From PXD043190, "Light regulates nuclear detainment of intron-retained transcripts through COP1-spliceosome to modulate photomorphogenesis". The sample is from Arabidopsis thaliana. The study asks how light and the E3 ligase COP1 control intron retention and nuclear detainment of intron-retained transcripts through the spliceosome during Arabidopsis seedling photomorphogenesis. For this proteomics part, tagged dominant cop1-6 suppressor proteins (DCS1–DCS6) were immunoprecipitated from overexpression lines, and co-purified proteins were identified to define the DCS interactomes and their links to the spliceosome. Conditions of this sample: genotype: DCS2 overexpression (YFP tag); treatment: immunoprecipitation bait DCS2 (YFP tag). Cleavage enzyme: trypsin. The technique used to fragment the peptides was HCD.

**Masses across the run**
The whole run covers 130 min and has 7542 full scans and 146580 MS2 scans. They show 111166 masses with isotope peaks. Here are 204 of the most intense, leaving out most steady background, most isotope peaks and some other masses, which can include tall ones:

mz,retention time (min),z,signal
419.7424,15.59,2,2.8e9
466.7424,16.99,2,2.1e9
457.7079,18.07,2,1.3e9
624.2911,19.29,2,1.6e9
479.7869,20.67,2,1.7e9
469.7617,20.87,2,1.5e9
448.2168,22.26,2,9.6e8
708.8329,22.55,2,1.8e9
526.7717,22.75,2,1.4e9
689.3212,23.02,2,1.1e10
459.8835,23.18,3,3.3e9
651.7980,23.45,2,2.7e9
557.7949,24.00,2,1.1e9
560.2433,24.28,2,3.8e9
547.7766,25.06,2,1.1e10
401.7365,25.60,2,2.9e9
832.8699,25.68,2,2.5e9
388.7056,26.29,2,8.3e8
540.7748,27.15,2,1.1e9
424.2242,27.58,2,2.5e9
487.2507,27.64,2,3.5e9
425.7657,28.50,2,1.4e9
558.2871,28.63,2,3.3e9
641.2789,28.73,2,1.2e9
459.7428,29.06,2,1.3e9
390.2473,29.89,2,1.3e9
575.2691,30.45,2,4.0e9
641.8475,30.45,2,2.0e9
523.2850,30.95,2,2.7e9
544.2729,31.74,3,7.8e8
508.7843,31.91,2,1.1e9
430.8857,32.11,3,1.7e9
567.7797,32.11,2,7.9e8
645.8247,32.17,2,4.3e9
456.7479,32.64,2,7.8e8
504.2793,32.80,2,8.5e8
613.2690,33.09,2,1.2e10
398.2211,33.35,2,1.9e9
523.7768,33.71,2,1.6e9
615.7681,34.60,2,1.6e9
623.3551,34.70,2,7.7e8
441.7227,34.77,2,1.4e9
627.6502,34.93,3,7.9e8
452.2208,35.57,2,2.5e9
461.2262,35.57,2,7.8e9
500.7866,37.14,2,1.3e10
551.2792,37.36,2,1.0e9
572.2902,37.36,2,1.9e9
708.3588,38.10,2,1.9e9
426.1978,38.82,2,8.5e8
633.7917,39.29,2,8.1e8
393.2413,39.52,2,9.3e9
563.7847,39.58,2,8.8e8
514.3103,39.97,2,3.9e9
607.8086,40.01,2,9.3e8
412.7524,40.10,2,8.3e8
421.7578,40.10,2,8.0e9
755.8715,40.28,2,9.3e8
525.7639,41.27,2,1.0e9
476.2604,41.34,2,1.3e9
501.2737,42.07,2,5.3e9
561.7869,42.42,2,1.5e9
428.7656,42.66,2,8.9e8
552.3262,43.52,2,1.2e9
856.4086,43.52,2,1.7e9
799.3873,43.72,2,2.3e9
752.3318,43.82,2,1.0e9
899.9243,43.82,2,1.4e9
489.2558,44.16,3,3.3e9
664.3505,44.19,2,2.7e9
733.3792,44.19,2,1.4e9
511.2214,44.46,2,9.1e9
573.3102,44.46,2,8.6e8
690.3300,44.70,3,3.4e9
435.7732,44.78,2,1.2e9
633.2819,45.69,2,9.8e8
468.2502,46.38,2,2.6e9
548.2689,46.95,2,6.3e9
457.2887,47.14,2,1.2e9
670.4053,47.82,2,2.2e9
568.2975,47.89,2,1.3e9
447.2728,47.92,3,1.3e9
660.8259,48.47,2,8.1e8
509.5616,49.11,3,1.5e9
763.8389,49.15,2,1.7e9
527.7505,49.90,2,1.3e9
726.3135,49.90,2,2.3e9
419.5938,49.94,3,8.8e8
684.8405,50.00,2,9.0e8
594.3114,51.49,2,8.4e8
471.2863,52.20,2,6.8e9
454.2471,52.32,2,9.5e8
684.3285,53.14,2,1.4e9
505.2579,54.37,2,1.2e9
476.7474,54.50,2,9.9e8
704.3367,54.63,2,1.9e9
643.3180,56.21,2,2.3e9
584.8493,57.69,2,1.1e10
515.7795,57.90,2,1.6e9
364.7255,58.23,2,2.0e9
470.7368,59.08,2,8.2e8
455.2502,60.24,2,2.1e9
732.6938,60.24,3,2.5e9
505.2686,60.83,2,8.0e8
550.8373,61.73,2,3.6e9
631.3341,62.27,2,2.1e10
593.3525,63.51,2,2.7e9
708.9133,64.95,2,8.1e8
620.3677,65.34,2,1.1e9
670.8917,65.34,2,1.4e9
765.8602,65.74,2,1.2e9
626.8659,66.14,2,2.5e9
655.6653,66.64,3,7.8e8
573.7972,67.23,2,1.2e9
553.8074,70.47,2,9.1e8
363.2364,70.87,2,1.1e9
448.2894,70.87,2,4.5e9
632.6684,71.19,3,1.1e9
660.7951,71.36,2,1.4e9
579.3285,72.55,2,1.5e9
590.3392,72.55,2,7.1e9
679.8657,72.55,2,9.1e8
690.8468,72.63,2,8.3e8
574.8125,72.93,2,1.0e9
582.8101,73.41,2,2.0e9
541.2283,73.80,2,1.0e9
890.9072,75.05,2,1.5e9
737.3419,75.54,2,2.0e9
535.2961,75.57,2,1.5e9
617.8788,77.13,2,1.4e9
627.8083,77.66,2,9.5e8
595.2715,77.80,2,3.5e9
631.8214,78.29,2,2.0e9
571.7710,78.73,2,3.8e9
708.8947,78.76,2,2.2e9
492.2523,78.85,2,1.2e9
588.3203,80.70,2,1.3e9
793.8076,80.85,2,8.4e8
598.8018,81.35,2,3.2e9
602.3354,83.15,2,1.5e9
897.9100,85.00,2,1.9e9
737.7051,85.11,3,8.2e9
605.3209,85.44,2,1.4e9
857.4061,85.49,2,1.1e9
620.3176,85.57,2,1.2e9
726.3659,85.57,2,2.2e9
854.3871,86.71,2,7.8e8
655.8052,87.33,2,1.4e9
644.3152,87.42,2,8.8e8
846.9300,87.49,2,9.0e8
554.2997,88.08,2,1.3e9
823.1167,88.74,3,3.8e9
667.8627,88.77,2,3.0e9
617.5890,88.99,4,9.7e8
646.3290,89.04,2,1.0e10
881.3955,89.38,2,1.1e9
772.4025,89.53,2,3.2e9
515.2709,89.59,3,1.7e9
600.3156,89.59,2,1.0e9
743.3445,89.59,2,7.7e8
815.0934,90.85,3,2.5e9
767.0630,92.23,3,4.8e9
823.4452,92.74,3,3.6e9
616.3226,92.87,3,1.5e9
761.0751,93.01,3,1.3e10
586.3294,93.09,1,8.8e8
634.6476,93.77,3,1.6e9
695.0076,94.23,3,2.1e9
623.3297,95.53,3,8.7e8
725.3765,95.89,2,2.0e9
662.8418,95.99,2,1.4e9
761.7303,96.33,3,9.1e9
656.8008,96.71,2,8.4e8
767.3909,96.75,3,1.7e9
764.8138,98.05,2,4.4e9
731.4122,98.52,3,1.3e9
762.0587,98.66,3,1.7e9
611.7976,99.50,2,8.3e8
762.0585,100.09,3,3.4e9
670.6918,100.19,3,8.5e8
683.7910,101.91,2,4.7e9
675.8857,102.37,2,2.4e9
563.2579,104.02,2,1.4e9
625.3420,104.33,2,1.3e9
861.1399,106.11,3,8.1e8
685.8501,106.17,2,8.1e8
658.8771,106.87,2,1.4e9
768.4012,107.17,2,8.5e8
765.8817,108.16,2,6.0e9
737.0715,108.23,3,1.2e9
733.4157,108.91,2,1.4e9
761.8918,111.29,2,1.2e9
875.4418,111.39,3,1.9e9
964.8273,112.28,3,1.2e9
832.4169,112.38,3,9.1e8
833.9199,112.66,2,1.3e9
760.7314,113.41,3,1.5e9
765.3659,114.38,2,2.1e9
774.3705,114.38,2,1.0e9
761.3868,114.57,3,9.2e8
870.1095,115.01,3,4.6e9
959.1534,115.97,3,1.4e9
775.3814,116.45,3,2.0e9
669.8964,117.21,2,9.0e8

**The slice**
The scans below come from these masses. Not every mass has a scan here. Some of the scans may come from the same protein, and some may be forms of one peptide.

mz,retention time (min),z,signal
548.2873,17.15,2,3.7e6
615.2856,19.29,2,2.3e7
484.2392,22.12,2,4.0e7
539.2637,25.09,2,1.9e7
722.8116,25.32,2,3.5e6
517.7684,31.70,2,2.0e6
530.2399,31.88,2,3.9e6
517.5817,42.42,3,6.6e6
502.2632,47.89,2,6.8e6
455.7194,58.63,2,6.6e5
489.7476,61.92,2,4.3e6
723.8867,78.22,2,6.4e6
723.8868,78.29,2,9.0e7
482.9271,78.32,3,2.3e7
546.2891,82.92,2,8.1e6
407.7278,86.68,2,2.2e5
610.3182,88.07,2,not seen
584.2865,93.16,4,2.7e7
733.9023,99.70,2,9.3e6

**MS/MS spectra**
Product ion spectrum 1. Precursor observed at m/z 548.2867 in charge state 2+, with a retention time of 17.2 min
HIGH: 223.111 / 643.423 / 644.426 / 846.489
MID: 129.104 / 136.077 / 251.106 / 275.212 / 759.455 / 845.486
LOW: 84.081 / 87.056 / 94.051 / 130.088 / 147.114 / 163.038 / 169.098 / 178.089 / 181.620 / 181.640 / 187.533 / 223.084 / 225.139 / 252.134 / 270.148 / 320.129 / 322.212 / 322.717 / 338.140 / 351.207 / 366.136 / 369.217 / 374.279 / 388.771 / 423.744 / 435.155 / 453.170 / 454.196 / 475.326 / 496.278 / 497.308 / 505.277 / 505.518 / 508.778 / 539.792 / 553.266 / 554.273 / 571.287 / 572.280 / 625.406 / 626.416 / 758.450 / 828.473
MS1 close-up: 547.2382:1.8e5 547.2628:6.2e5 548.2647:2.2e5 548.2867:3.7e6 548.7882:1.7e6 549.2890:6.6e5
Fragment matches:
| m/z | ion |
|---|---|
| 84.081 | Imm-K-NH3 |
| 129.104 | y1-H2O |
| 130.088 | y1-NH3 |
| 136.077 | Imm-Y |
| 147.114 | y1 |
| 169.098 | int(PA) |
| 223.111 | a2 |
| 251.106 | b2 |
| 270.148 | int(PAT) |
| 275.212 | y2 |
| 320.129 | b3-H2O |
| 322.212 | y6^2 |
| 338.140 | b3 |
| 366.136 | int(YSD) |
| 369.217 | int(PATV) |
| 374.279 | y3 |
| 435.155 | b4-H2O |
| 453.170 | b4 |
| 475.326 | y4 |
| 625.406 | y6-H2O |
| 643.423 | y6 |
| 758.450 | y7 |
| 845.486 | y8 |
Leading candidate: SYSDPATVKK
Estimated confidence: firm

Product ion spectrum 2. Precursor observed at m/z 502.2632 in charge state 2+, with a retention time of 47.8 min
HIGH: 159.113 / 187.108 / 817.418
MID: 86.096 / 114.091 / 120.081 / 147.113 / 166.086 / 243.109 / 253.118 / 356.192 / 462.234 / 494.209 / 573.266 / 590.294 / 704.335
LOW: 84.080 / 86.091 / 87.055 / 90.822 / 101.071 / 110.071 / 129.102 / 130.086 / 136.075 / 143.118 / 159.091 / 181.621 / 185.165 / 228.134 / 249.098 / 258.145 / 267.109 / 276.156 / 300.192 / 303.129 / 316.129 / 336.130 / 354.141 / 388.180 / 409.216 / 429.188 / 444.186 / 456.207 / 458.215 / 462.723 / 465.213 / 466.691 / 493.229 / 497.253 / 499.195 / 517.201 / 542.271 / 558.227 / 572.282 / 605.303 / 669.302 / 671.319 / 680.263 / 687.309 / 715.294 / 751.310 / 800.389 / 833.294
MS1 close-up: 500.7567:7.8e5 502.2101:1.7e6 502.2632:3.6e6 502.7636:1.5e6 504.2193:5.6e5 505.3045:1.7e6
Fragment matches:
| m/z | ion |
|---|---|
| 84.080 | Imm-K-NH3 |
| 86.096 | Imm-L/I |
| 87.055 | Imm-N |
| 101.071 | Imm-Q |
| 129.102 | y1-H2O |
| 130.086 | y1-NH3 |
| 147.113 | y1 |
| 159.091 | Imm-W |
| 159.113 | a2 |
| 187.108 | b2 |
| 228.134 | int(LN) |
| 243.109 | int(NQ) |
| 258.145 | y2-H2O |
| 276.156 | y2 |
| 300.192 | b3 |
| 316.129 | int(WE) |
| 356.192 | int(LNQ) |
| 409.216 | y6^2 |
| 429.188 | int(NQW) |
| 444.186 | int(QWE) |
| 462.234 | y3 |
| 542.271 | int(LNQW) |
| 558.227 | int(NQWE) |
| 572.282 | y4-H2O |
| 573.266 | y4-NH3 |
| 590.294 | y4 |
| 687.309 | y5-NH3 |
| 704.335 | y5 |
| 800.389 | y6-NH3 |
| 817.418 | y6 |
Leading candidate: SVLNQWEK
Estimated confidence: firm

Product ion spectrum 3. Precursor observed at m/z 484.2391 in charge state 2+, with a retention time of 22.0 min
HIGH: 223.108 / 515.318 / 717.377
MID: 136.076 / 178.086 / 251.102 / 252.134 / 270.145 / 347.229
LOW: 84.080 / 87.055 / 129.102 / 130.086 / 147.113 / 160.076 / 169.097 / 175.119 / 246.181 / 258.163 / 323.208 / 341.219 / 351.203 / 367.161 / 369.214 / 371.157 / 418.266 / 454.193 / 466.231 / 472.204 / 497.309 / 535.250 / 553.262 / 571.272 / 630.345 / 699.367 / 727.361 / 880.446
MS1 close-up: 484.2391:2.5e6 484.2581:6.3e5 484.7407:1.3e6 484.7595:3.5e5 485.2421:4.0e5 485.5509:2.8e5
Relative to scan 1, the neutral mass is about 128.10 Da lighter. The peaks in common include that scan's b2 and y1. Shifted by that mass, divided by the ion's charge: that scan's y3 to 246.181 (y2 here), y4 to 347.229 (y3 here), y6 to 515.318 (y5 here), y6^2 to 258.163 (y5^2 here), y7 to 630.345 (y6 here).
Fragment matches:
| m/z | ion |
|---|---|
| 84.080 | Imm-K-NH3 |
| 129.102 | y1-H2O |
| 130.086 | y1-NH3 |
| 136.076 | Imm-Y |
| 147.113 | y1 |
| 169.097 | int(PA) |
| 223.108 | a2 |
| 246.181 | y2 |
| 251.102 | b2 |
| 252.134 | int(PAT-H2O) |
| 258.163 | y5^2 |
| 270.145 | int(PAT) |
| 347.229 | y3 |
| 369.214 | int(PATV) |
| 371.157 | int(SDPA) |
| 418.266 | y4 |
| 497.309 | y5-H2O |
| 515.318 | y5 |
| 630.345 | y6 |
| 699.367 | y7-H2O |
| 717.377 | y7 |
| 880.446 | y8 |
Leading candidate: SYSDPATVK
Estimated confidence: firm

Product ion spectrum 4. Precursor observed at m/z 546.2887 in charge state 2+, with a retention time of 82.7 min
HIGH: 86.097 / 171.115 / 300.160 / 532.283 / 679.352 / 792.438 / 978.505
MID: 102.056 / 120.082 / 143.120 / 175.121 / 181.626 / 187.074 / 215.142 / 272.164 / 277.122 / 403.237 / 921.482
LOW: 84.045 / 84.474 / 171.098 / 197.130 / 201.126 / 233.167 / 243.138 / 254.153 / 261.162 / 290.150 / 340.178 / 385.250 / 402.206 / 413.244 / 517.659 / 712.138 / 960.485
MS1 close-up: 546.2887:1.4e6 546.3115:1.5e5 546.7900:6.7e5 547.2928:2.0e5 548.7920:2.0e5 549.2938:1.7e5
Fragment matches:
| m/z | ion |
|---|---|
| 84.045 | Imm-E-H2O |
| 86.097 | Imm-L/I |
| 102.056 | Imm-E |
| 120.082 | Imm-F |
| 143.120 | a2 |
| 171.115 | b2 |
| 175.121 | y1 |
| 187.074 | int(GE) |
| 215.142 | int(EI-CO) |
| 233.167 | int(IF-CO) |
| 243.138 | int(EI) |
| 261.162 | int(IF) |
| 272.164 | a3 |
| 277.122 | int(FE) |
| 290.150 | y2 |
| 300.160 | b3 |
| 340.178 | y5^2 |
| 385.250 | a4 |
| 403.237 | y3 |
| 413.244 | b4 |
| 532.283 | y4 |
| 679.352 | y5 |
| 792.438 | y6 |
| 921.482 | y7 |
| 960.485 | y8-H2O |
| 978.505 | y8 |
Leading candidate: LGEIFELDR
Estimated confidence: firm

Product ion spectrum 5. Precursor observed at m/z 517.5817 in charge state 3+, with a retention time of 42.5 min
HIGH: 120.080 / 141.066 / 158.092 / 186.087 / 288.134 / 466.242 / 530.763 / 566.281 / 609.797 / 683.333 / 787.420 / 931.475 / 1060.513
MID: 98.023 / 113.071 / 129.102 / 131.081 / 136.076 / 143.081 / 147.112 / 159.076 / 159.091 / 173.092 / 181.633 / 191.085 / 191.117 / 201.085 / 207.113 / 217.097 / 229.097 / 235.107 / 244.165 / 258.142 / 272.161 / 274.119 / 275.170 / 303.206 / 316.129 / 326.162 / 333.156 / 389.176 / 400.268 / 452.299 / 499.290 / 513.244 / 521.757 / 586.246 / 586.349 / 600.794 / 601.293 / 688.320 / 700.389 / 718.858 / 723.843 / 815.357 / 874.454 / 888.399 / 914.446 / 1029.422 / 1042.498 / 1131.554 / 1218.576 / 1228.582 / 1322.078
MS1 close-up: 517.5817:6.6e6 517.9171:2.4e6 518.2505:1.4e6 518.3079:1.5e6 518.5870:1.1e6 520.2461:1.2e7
Fragment matches:
| m/z | ion |
|---|---|
| 120.080 | Imm-F |
| 129.102 | y1-H2O |
| 131.081 | int(SA-CO) |
| 141.066 | int(SA-H2O) |
| 147.112 | y1 |
| 158.092 | a2 |
| 159.076 | int(SA) |
| 159.091 | Imm-W |
| 173.092 | int(AE-CO) |
| 186.087 | b2 |
| 201.085 | int(AE) |
| 207.113 | int(FS-CO) |
| 217.097 | int(FS-H2O) |
| 235.107 | int(FS) |
| 244.165 | y2 |
| 316.129 | b3-NH3 |
| 333.156 | b3 |
| 400.268 | y3 |
| 466.242 | y8^2 |
| 521.757 | y9-H2O^2 |
| 530.763 | y9^2 |
| 566.281 | y10^2 |
| 586.349 | y4 |
| 600.794 | y11-H2O^2 |
| 601.293 | y11-H2O^2+i |
| 609.797 | y11^2 |
| 683.333 | y12^2 |
| 700.389 | y5 |
| 787.420 | y6 |
| 874.454 | y7 |
| 914.446 | y8-NH3 |
| 931.475 | y8 |
| 1042.498 | y9-H2O |
| 1060.513 | y9 |
| 1131.554 | y10 |
| 1218.576 | y11 |
Leading candidate: NAFSAEGSSNWRPK
Estimated confidence: firm

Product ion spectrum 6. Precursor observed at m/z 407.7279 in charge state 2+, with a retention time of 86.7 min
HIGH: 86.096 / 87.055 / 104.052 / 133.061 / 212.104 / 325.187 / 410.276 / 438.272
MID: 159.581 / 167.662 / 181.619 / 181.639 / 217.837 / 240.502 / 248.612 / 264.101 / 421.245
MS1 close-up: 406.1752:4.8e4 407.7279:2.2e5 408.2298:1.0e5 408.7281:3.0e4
Fragment matches:
| m/z | ion |
|---|---|
| 86.096 | Imm-L/I |
| 87.055 | Imm-N |
| 104.052 | Imm-M |
| 133.061 | y1 |
| 212.104 | int(PN) |
| 264.101 | y2 |
| 325.187 | b3 |
| 410.276 | a4 |
| 421.245 | b4-NH3 |
| 438.272 | b4 |
Leading candidate: IPNLLMN
Estimated confidence: good

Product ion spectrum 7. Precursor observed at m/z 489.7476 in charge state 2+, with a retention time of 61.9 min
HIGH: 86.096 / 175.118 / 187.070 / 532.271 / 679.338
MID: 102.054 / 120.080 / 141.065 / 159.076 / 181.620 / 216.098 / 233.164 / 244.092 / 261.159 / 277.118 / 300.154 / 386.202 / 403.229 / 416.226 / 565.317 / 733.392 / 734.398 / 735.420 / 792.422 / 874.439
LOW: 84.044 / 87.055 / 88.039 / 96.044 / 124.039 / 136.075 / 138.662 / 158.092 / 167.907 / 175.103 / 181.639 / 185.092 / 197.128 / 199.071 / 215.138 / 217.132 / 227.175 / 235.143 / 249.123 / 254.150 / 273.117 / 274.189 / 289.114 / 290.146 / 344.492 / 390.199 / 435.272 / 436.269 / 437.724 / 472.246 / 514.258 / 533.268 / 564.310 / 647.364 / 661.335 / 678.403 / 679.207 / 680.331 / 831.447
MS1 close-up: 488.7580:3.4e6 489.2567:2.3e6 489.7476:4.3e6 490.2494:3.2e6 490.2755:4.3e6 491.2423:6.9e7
Against scan 4, this peptide measures about 113.08 Da lighter. Shared peaks include scan 4's y1, y2, y3, y4, y5 and y6. Shifted by that mass: scan 4's b4 to 300.154 (b3 here).
Fragment matches:
| m/z | ion |
|---|---|
| 84.044 | Imm-E-H2O |
| 86.096 | Imm-L/I |
| 88.039 | Imm-D |
| 102.054 | Imm-E |
| 120.080 | Imm-F |
| 158.092 | y1-NH3 |
| 159.076 | a2 |
| 175.118 | y1 |
| 187.070 | b2 |
| 233.164 | int(IF-CO) |
| 249.123 | int(FE-CO) |
| 261.159 | int(IF) |
| 273.117 | y2-NH3 |
| 277.118 | int(FE) |
| 290.146 | y2 |
| 300.154 | b3 |
| 386.202 | y3-NH3 |
| 390.199 | int(EIF) |
| 403.229 | y3 |
| 514.258 | y4-H2O |
| 532.271 | y4 |
| 679.338 | y5 |
| 792.422 | y6 |
Leading candidate: GEIFELDR
Estimated confidence: firm

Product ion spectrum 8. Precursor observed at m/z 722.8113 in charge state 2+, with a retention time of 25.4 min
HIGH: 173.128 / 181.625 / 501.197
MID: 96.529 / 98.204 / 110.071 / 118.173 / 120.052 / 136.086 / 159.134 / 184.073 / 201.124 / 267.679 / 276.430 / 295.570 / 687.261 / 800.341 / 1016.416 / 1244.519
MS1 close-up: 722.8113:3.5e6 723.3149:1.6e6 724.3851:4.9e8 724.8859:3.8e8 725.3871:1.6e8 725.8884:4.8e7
Fragment matches:
| m/z | ion |
|---|---|
| 110.071 | Imm-H |
| 173.128 | a2 |
| 201.124 | b2 |
| 501.197 | y4 |
| 687.261 | y6 |
| 800.341 | y7 |
| 1016.416 | y9 |
| 1244.519 | y11 |
Leading candidate: TVNNSEIDAHETD
Estimated confidence: good

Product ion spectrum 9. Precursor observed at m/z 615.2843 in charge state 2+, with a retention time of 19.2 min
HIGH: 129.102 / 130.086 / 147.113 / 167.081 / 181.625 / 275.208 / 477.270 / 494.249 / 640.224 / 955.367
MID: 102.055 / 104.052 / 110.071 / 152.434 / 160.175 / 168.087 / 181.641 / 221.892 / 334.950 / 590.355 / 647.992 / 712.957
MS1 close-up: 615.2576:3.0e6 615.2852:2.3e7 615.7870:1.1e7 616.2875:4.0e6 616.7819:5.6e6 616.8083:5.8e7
Fragment matches: none made
Leading candidate: not identified

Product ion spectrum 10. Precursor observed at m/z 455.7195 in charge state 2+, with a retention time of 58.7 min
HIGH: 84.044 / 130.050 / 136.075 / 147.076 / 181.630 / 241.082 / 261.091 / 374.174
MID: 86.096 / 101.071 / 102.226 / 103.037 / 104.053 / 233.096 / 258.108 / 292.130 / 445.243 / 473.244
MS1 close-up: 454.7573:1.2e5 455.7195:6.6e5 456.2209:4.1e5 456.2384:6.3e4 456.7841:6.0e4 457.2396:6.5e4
Fragment matches:
| m/z | ion |
|---|---|
| 84.044 | Imm-E-H2O |
| 86.096 | Imm-L/I |
| 101.071 | Imm-Q |
| 104.053 | Imm-M |
| 130.050 | y1-NH3 |
| 136.075 | Imm-Y |
| 147.076 | y1 |
| 233.096 | a2 |
| 258.108 | y2-NH3 |
| 261.091 | b2 |
| 292.130 | int(YQ) |
| 374.174 | b3 |
| 473.244 | b4 |
Leading candidate: MELVYQQ
Estimated confidence: good

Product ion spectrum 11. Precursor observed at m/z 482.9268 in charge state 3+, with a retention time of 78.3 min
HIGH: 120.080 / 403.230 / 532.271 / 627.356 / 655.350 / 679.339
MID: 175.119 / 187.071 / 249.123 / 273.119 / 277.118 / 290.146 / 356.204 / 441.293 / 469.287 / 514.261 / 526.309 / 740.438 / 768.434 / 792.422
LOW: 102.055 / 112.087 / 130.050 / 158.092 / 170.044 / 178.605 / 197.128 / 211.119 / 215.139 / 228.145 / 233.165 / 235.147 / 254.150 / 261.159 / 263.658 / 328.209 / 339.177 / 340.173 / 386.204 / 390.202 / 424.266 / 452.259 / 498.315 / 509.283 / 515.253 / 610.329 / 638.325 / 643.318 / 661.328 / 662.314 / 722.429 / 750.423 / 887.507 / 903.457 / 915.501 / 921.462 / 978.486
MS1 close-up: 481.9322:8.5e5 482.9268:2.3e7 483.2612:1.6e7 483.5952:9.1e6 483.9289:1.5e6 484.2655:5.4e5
Against scan 4, this peptide measures about 355.20 Da heavier. Recurring here: that scan's y2, y3, y4, y5, y5^2, y6, y7 and y8. Moved by the same mass: scan 4's b2 to 526.309 (b5 here), b3 to 655.350 (b6 here), b4 to 768.434 (b7 here).
Fragment matches:
| m/z | ion |
|---|---|
| 102.055 | Imm-E |
| 112.087 | Imm-R-NH3 |
| 120.080 | Imm-F |
| 158.092 | y1-NH3 |
| 175.119 | y1 |
| 178.605 | b3^2 |
| 187.071 | int(GE) |
| 211.119 | b2-NH3 |
| 228.145 | b2 |
| 233.165 | int(IF-CO) |
| 235.147 | b4^2 |
| 249.123 | int(FE-CO) |
| 261.159 | int(IF) |
| 263.658 | b5^2 |
| 273.119 | y2-NH3 |
| 277.118 | int(FE) |
| 290.146 | y2 |
| 328.209 | a3 |
| 339.177 | b3-NH3 |
| 340.173 | y5^2 |
| 356.204 | b3 |
| 386.204 | y3-NH3 |
| 390.202 | int(EIF) |
| 403.230 | y3 |
| 441.293 | a4 |
| 452.259 | b4-NH3 |
| 469.287 | b4 |
| 498.315 | a5 |
| 509.283 | b5-NH3 |
| 514.261 | y4-H2O |
| 526.309 | b5 |
| 532.271 | y4 |
| 627.356 | a6 |
| 638.325 | b6-NH3 |
| 655.350 | b6 |
| 661.328 | y5-H2O |
| 662.314 | y5-NH3 |
| 679.339 | y5 |
| 740.438 | a7 |
| 750.423 | b7-H2O |
| 768.434 | b7 |
| 792.422 | y6 |
| 887.507 | a8 |
| 903.457 | y7-H2O |
| 915.501 | b8 |
| 921.462 | y7 |
| 978.486 | y8 |
Leading candidate: RAQLGEIFELDR
Estimated confidence: firm

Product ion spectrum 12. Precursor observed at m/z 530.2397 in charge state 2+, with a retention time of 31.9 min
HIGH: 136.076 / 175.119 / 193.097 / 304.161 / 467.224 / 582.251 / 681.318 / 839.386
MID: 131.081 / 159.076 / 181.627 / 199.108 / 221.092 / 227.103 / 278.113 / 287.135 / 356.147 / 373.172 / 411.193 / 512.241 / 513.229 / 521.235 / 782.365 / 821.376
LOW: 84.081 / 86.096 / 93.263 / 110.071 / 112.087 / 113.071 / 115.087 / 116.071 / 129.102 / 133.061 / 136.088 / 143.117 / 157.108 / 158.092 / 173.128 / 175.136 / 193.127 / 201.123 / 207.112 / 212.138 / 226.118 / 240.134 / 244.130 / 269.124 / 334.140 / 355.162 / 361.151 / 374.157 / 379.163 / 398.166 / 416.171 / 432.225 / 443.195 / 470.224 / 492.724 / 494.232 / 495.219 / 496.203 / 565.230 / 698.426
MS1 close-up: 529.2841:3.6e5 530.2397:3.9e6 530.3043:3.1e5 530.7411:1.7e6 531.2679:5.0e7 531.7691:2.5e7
Fragment matches:
| m/z | ion |
|---|---|
| 112.087 | Imm-R-NH3 |
| 131.081 | int(GT-CO) |
| 136.076 | Imm-Y |
| 157.108 | y1-H2O |
| 158.092 | y1-NH3 |
| 159.076 | int(GT) |
| 173.128 | int(TV-CO) |
| 175.119 | y1 |
| 193.097 | a2 |
| 201.123 | int(TV) |
| 221.092 | b2 |
| 278.113 | b3 |
| 287.135 | y2-NH3 |
| 304.161 | y2 |
| 361.151 | b4-H2O |
| 373.172 | int(GTVD) |
| 379.163 | b4 |
| 411.193 | y7-H2O^2 |
| 467.224 | y3 |
| 492.724 | y8-H2O^2 |
| 521.235 | prec-H2O^2 |
| 565.230 | y4-NH3 |
| 582.251 | y4 |
| 681.318 | y5 |
| 782.365 | y6 |
| 821.376 | y7-H2O |
| 839.386 | y7 |
Leading candidate: GYGTVDYER
Estimated confidence: firm

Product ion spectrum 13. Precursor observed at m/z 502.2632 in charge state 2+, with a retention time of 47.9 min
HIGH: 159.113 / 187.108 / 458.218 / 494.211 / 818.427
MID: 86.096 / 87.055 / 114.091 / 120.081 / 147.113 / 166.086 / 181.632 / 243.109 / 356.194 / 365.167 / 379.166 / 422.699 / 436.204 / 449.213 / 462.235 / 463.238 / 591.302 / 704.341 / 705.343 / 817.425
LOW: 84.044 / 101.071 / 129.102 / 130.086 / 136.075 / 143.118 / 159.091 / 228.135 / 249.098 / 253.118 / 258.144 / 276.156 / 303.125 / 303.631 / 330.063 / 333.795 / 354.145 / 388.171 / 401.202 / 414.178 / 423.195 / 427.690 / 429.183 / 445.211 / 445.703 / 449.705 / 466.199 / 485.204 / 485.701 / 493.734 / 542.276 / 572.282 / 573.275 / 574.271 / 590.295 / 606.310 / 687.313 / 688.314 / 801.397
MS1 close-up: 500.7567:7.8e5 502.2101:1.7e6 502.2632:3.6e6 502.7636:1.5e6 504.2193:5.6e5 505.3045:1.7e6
Same precursor as scan 2 and at about the same time. Shared peaks include scan 2's b2, y1, y2, y3, y4, y5 and y6.
Fragment matches:
| m/z | ion |
|---|---|
| 84.044 | Imm-E-H2O |
| 86.096 | Imm-L/I |
| 87.055 | Imm-N |
| 101.071 | Imm-Q |
| 129.102 | y1-H2O |
| 130.086 | y1-NH3 |
| 147.113 | y1 |
| 159.091 | Imm-W |
| 159.113 | a2 |
| 187.108 | b2 |
| 228.135 | int(LN) |
| 243.109 | int(NQ) |
| 258.144 | y2-H2O |
| 276.156 | y2 |
| 356.194 | int(LNQ) |
| 445.211 | y3-NH3 |
| 462.235 | y3 |
| 542.276 | int(LNQW) |
| 572.282 | y4-H2O |
| 573.275 | y4-NH3 |
| 590.295 | y4 |
| 687.313 | y5-NH3 |
| 704.341 | y5 |
| 817.425 | y6 |
Leading candidate: SVLNQWEK
Estimated confidence: firm

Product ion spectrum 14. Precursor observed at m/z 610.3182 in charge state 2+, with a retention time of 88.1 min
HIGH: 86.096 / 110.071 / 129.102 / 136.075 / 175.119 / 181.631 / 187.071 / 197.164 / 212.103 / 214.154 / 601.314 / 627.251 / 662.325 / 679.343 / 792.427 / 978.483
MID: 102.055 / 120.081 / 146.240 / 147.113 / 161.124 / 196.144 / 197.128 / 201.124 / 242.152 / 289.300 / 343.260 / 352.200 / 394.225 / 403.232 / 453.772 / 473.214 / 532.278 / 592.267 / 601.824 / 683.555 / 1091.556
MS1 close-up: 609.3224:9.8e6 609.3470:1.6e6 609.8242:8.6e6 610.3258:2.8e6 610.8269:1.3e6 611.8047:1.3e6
Relative to scan 4, this peptide measures about 128.06 Da heavier. The peaks in common include scan 4's y1, y3, y4, y5, y6 and y8.
Fragment matches:
| m/z | ion |
|---|---|
| 86.096 | Imm-L/I |
| 102.055 | Imm-E |
| 120.081 | Imm-F |
| 175.119 | y1 |
| 187.071 | int(GE) |
| 214.154 | a2 |
| 242.152 | b2 |
| 403.232 | y3 |
| 532.278 | y4 |
| 601.314 | prec-H2O^2 |
| 662.325 | y5-NH3 |
| 679.343 | y5 |
| 792.427 | y6 |
| 978.483 | y8 |
| 1091.556 | y9 |
Leading candidate: QLGEIFELDR
Estimated confidence: firm

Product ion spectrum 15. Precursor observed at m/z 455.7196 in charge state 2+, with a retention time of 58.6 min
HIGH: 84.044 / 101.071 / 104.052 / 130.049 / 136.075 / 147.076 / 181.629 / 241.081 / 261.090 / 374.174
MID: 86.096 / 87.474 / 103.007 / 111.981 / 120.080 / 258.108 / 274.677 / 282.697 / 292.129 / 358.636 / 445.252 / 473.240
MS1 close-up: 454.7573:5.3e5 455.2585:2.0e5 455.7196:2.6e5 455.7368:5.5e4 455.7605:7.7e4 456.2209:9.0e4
The same precursor as scan 10 and at about the same time. Shared peaks include scan 10's b2, b3, b4 and y1.
Fragment matches:
| m/z | ion |
|---|---|
| 84.044 | Imm-E-H2O |
| 86.096 | Imm-L/I |
| 101.071 | Imm-Q |
| 104.052 | Imm-M |
| 130.049 | y1-NH3 |
| 136.075 | Imm-Y |
| 147.076 | y1 |
| 258.108 | y2-NH3 |
| 261.090 | b2 |
| 292.129 | int(YQ) |
| 374.174 | b3 |
| 473.240 | b4 |
Leading candidate: MELVYQQ
Estimated confidence: good

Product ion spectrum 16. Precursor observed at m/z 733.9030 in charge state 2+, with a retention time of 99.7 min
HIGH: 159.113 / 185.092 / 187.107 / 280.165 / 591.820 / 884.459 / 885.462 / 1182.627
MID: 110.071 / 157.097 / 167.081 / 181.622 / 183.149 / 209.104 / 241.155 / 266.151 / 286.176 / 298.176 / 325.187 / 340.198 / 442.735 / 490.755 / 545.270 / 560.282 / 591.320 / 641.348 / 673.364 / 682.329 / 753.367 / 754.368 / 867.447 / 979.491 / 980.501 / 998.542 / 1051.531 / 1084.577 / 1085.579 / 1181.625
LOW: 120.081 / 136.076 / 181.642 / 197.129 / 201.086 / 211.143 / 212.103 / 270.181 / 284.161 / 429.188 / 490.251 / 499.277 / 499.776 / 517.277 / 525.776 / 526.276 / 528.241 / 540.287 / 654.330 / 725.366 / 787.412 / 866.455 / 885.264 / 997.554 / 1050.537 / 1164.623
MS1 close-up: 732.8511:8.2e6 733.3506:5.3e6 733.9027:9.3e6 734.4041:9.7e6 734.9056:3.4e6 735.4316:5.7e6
Fragment matches:
| m/z | ion |
|---|---|
| 110.071 | Imm-H |
| 136.076 | Imm-Y |
| 159.113 | a2 |
| 187.107 | b2 |
| 266.151 | int(VPS-H2O) |
| 280.165 | int(PSI-H2O) |
| 284.161 | int(VPS) |
| 286.176 | b3 |
| 298.176 | int(PSI) |
| 325.187 | int(IPN) |
| 340.198 | y3 |
| 429.188 | int(GYHA) |
| 442.735 | y8^2 |
| 499.277 | y9^2 |
| 545.270 | int(PNLGY) |
| 560.282 | y5 |
| 591.320 | y11^2 |
| 673.364 | y6 |
| 682.329 | int(PNLGYH) |
| 787.412 | y7 |
| 884.459 | y8 |
| 997.554 | y9 |
| 1084.577 | y10 |
| 1181.625 | y11 |
Leading candidate: SVVPSIPNLGYHAL
Estimated confidence: firm

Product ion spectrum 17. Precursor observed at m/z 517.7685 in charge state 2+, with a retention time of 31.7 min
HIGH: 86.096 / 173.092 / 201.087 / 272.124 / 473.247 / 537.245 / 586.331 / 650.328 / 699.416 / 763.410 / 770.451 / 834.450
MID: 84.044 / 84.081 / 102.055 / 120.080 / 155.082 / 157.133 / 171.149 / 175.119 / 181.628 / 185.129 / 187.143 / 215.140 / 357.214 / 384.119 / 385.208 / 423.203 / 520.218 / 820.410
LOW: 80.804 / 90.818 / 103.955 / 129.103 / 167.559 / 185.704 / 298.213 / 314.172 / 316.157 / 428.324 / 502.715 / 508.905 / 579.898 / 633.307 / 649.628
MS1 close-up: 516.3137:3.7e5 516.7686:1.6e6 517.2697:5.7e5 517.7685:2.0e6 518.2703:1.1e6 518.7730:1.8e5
Fragment matches:
| m/z | ion |
|---|---|
| 84.044 | Imm-E-H2O |
| 86.096 | Imm-L/I |
| 102.055 | Imm-E |
| 157.133 | int(AL-CO) |
| 173.092 | a2 |
| 175.119 | y1 |
| 185.129 | int(AL) |
| 201.087 | b2 |
| 272.124 | b3 |
| 298.213 | int(ALL) |
| 314.172 | int(EAL) |
| 357.214 | a4 |
| 385.208 | b4 |
| 423.203 | y3 |
| 473.247 | y8-H2O^2 |
| 520.218 | y4-NH3 |
| 537.245 | y4 |
| 586.331 | y5-CH4SO |
| 633.307 | y5-NH3 |
| 650.328 | y5 |
| 699.416 | y6-CH4SO |
| 763.410 | y6 |
| 770.451 | y7-CH4SO |
| 834.450 | y7 |
Leading candidate: AEALLNTM[Oxidation]R
Estimated confidence: firm

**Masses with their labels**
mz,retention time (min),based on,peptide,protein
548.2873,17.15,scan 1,SYSDPATVKK,psbB
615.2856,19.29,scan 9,unknown,-
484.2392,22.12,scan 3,SYSDPATVK,psbB
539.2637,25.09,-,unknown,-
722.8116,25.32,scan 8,TVNNSEIDAHETD,At1g02150
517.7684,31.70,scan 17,AEALLNTM[Oxidation]R,At1g02150
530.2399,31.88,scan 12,GYGTVDYER,At1g02150
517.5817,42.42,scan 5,NAFSAEGSSNWRPK,At1g02150
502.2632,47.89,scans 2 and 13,SVLNQWEK,At1g02150
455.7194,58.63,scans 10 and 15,MELVYQQ,At1g02150
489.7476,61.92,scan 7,GEIFELDR,psbB
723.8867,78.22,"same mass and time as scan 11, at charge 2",RAQLGEIFELDR,psbB
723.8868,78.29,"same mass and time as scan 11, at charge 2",RAQLGEIFELDR,psbB
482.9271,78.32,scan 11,RAQLGEIFELDR,psbB
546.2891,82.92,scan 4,LGEIFELDR,psbB
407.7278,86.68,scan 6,IPNLLMN,At1g02150 (or a close relative)
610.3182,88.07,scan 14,QLGEIFELDR,psbB
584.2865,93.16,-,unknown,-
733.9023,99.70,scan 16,SVVPSIPNLGYHAL,At1g02150

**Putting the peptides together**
- Scans 1, 3, 4, 7, 11 and 14: 6 peptides of Photosystem II CP47 reaction center protein (psbB, P56777). These scans cover residues 410-419 and 423-434 of its 508 residues.
- Scans 2, 5, 6, 8, 10, 12, 13, 15, 16 and 17: 8 peptides of Pentatricopeptide repeat-containing protein At1g02150 (At1g02150, Q8LPS6). These scans cover residues 52-60, 85-92, 188-196, 258-264, 338-351, 382-388, 440-453 and 502-514 of its 524 residues. 1 of the peptides could also come from a close relative.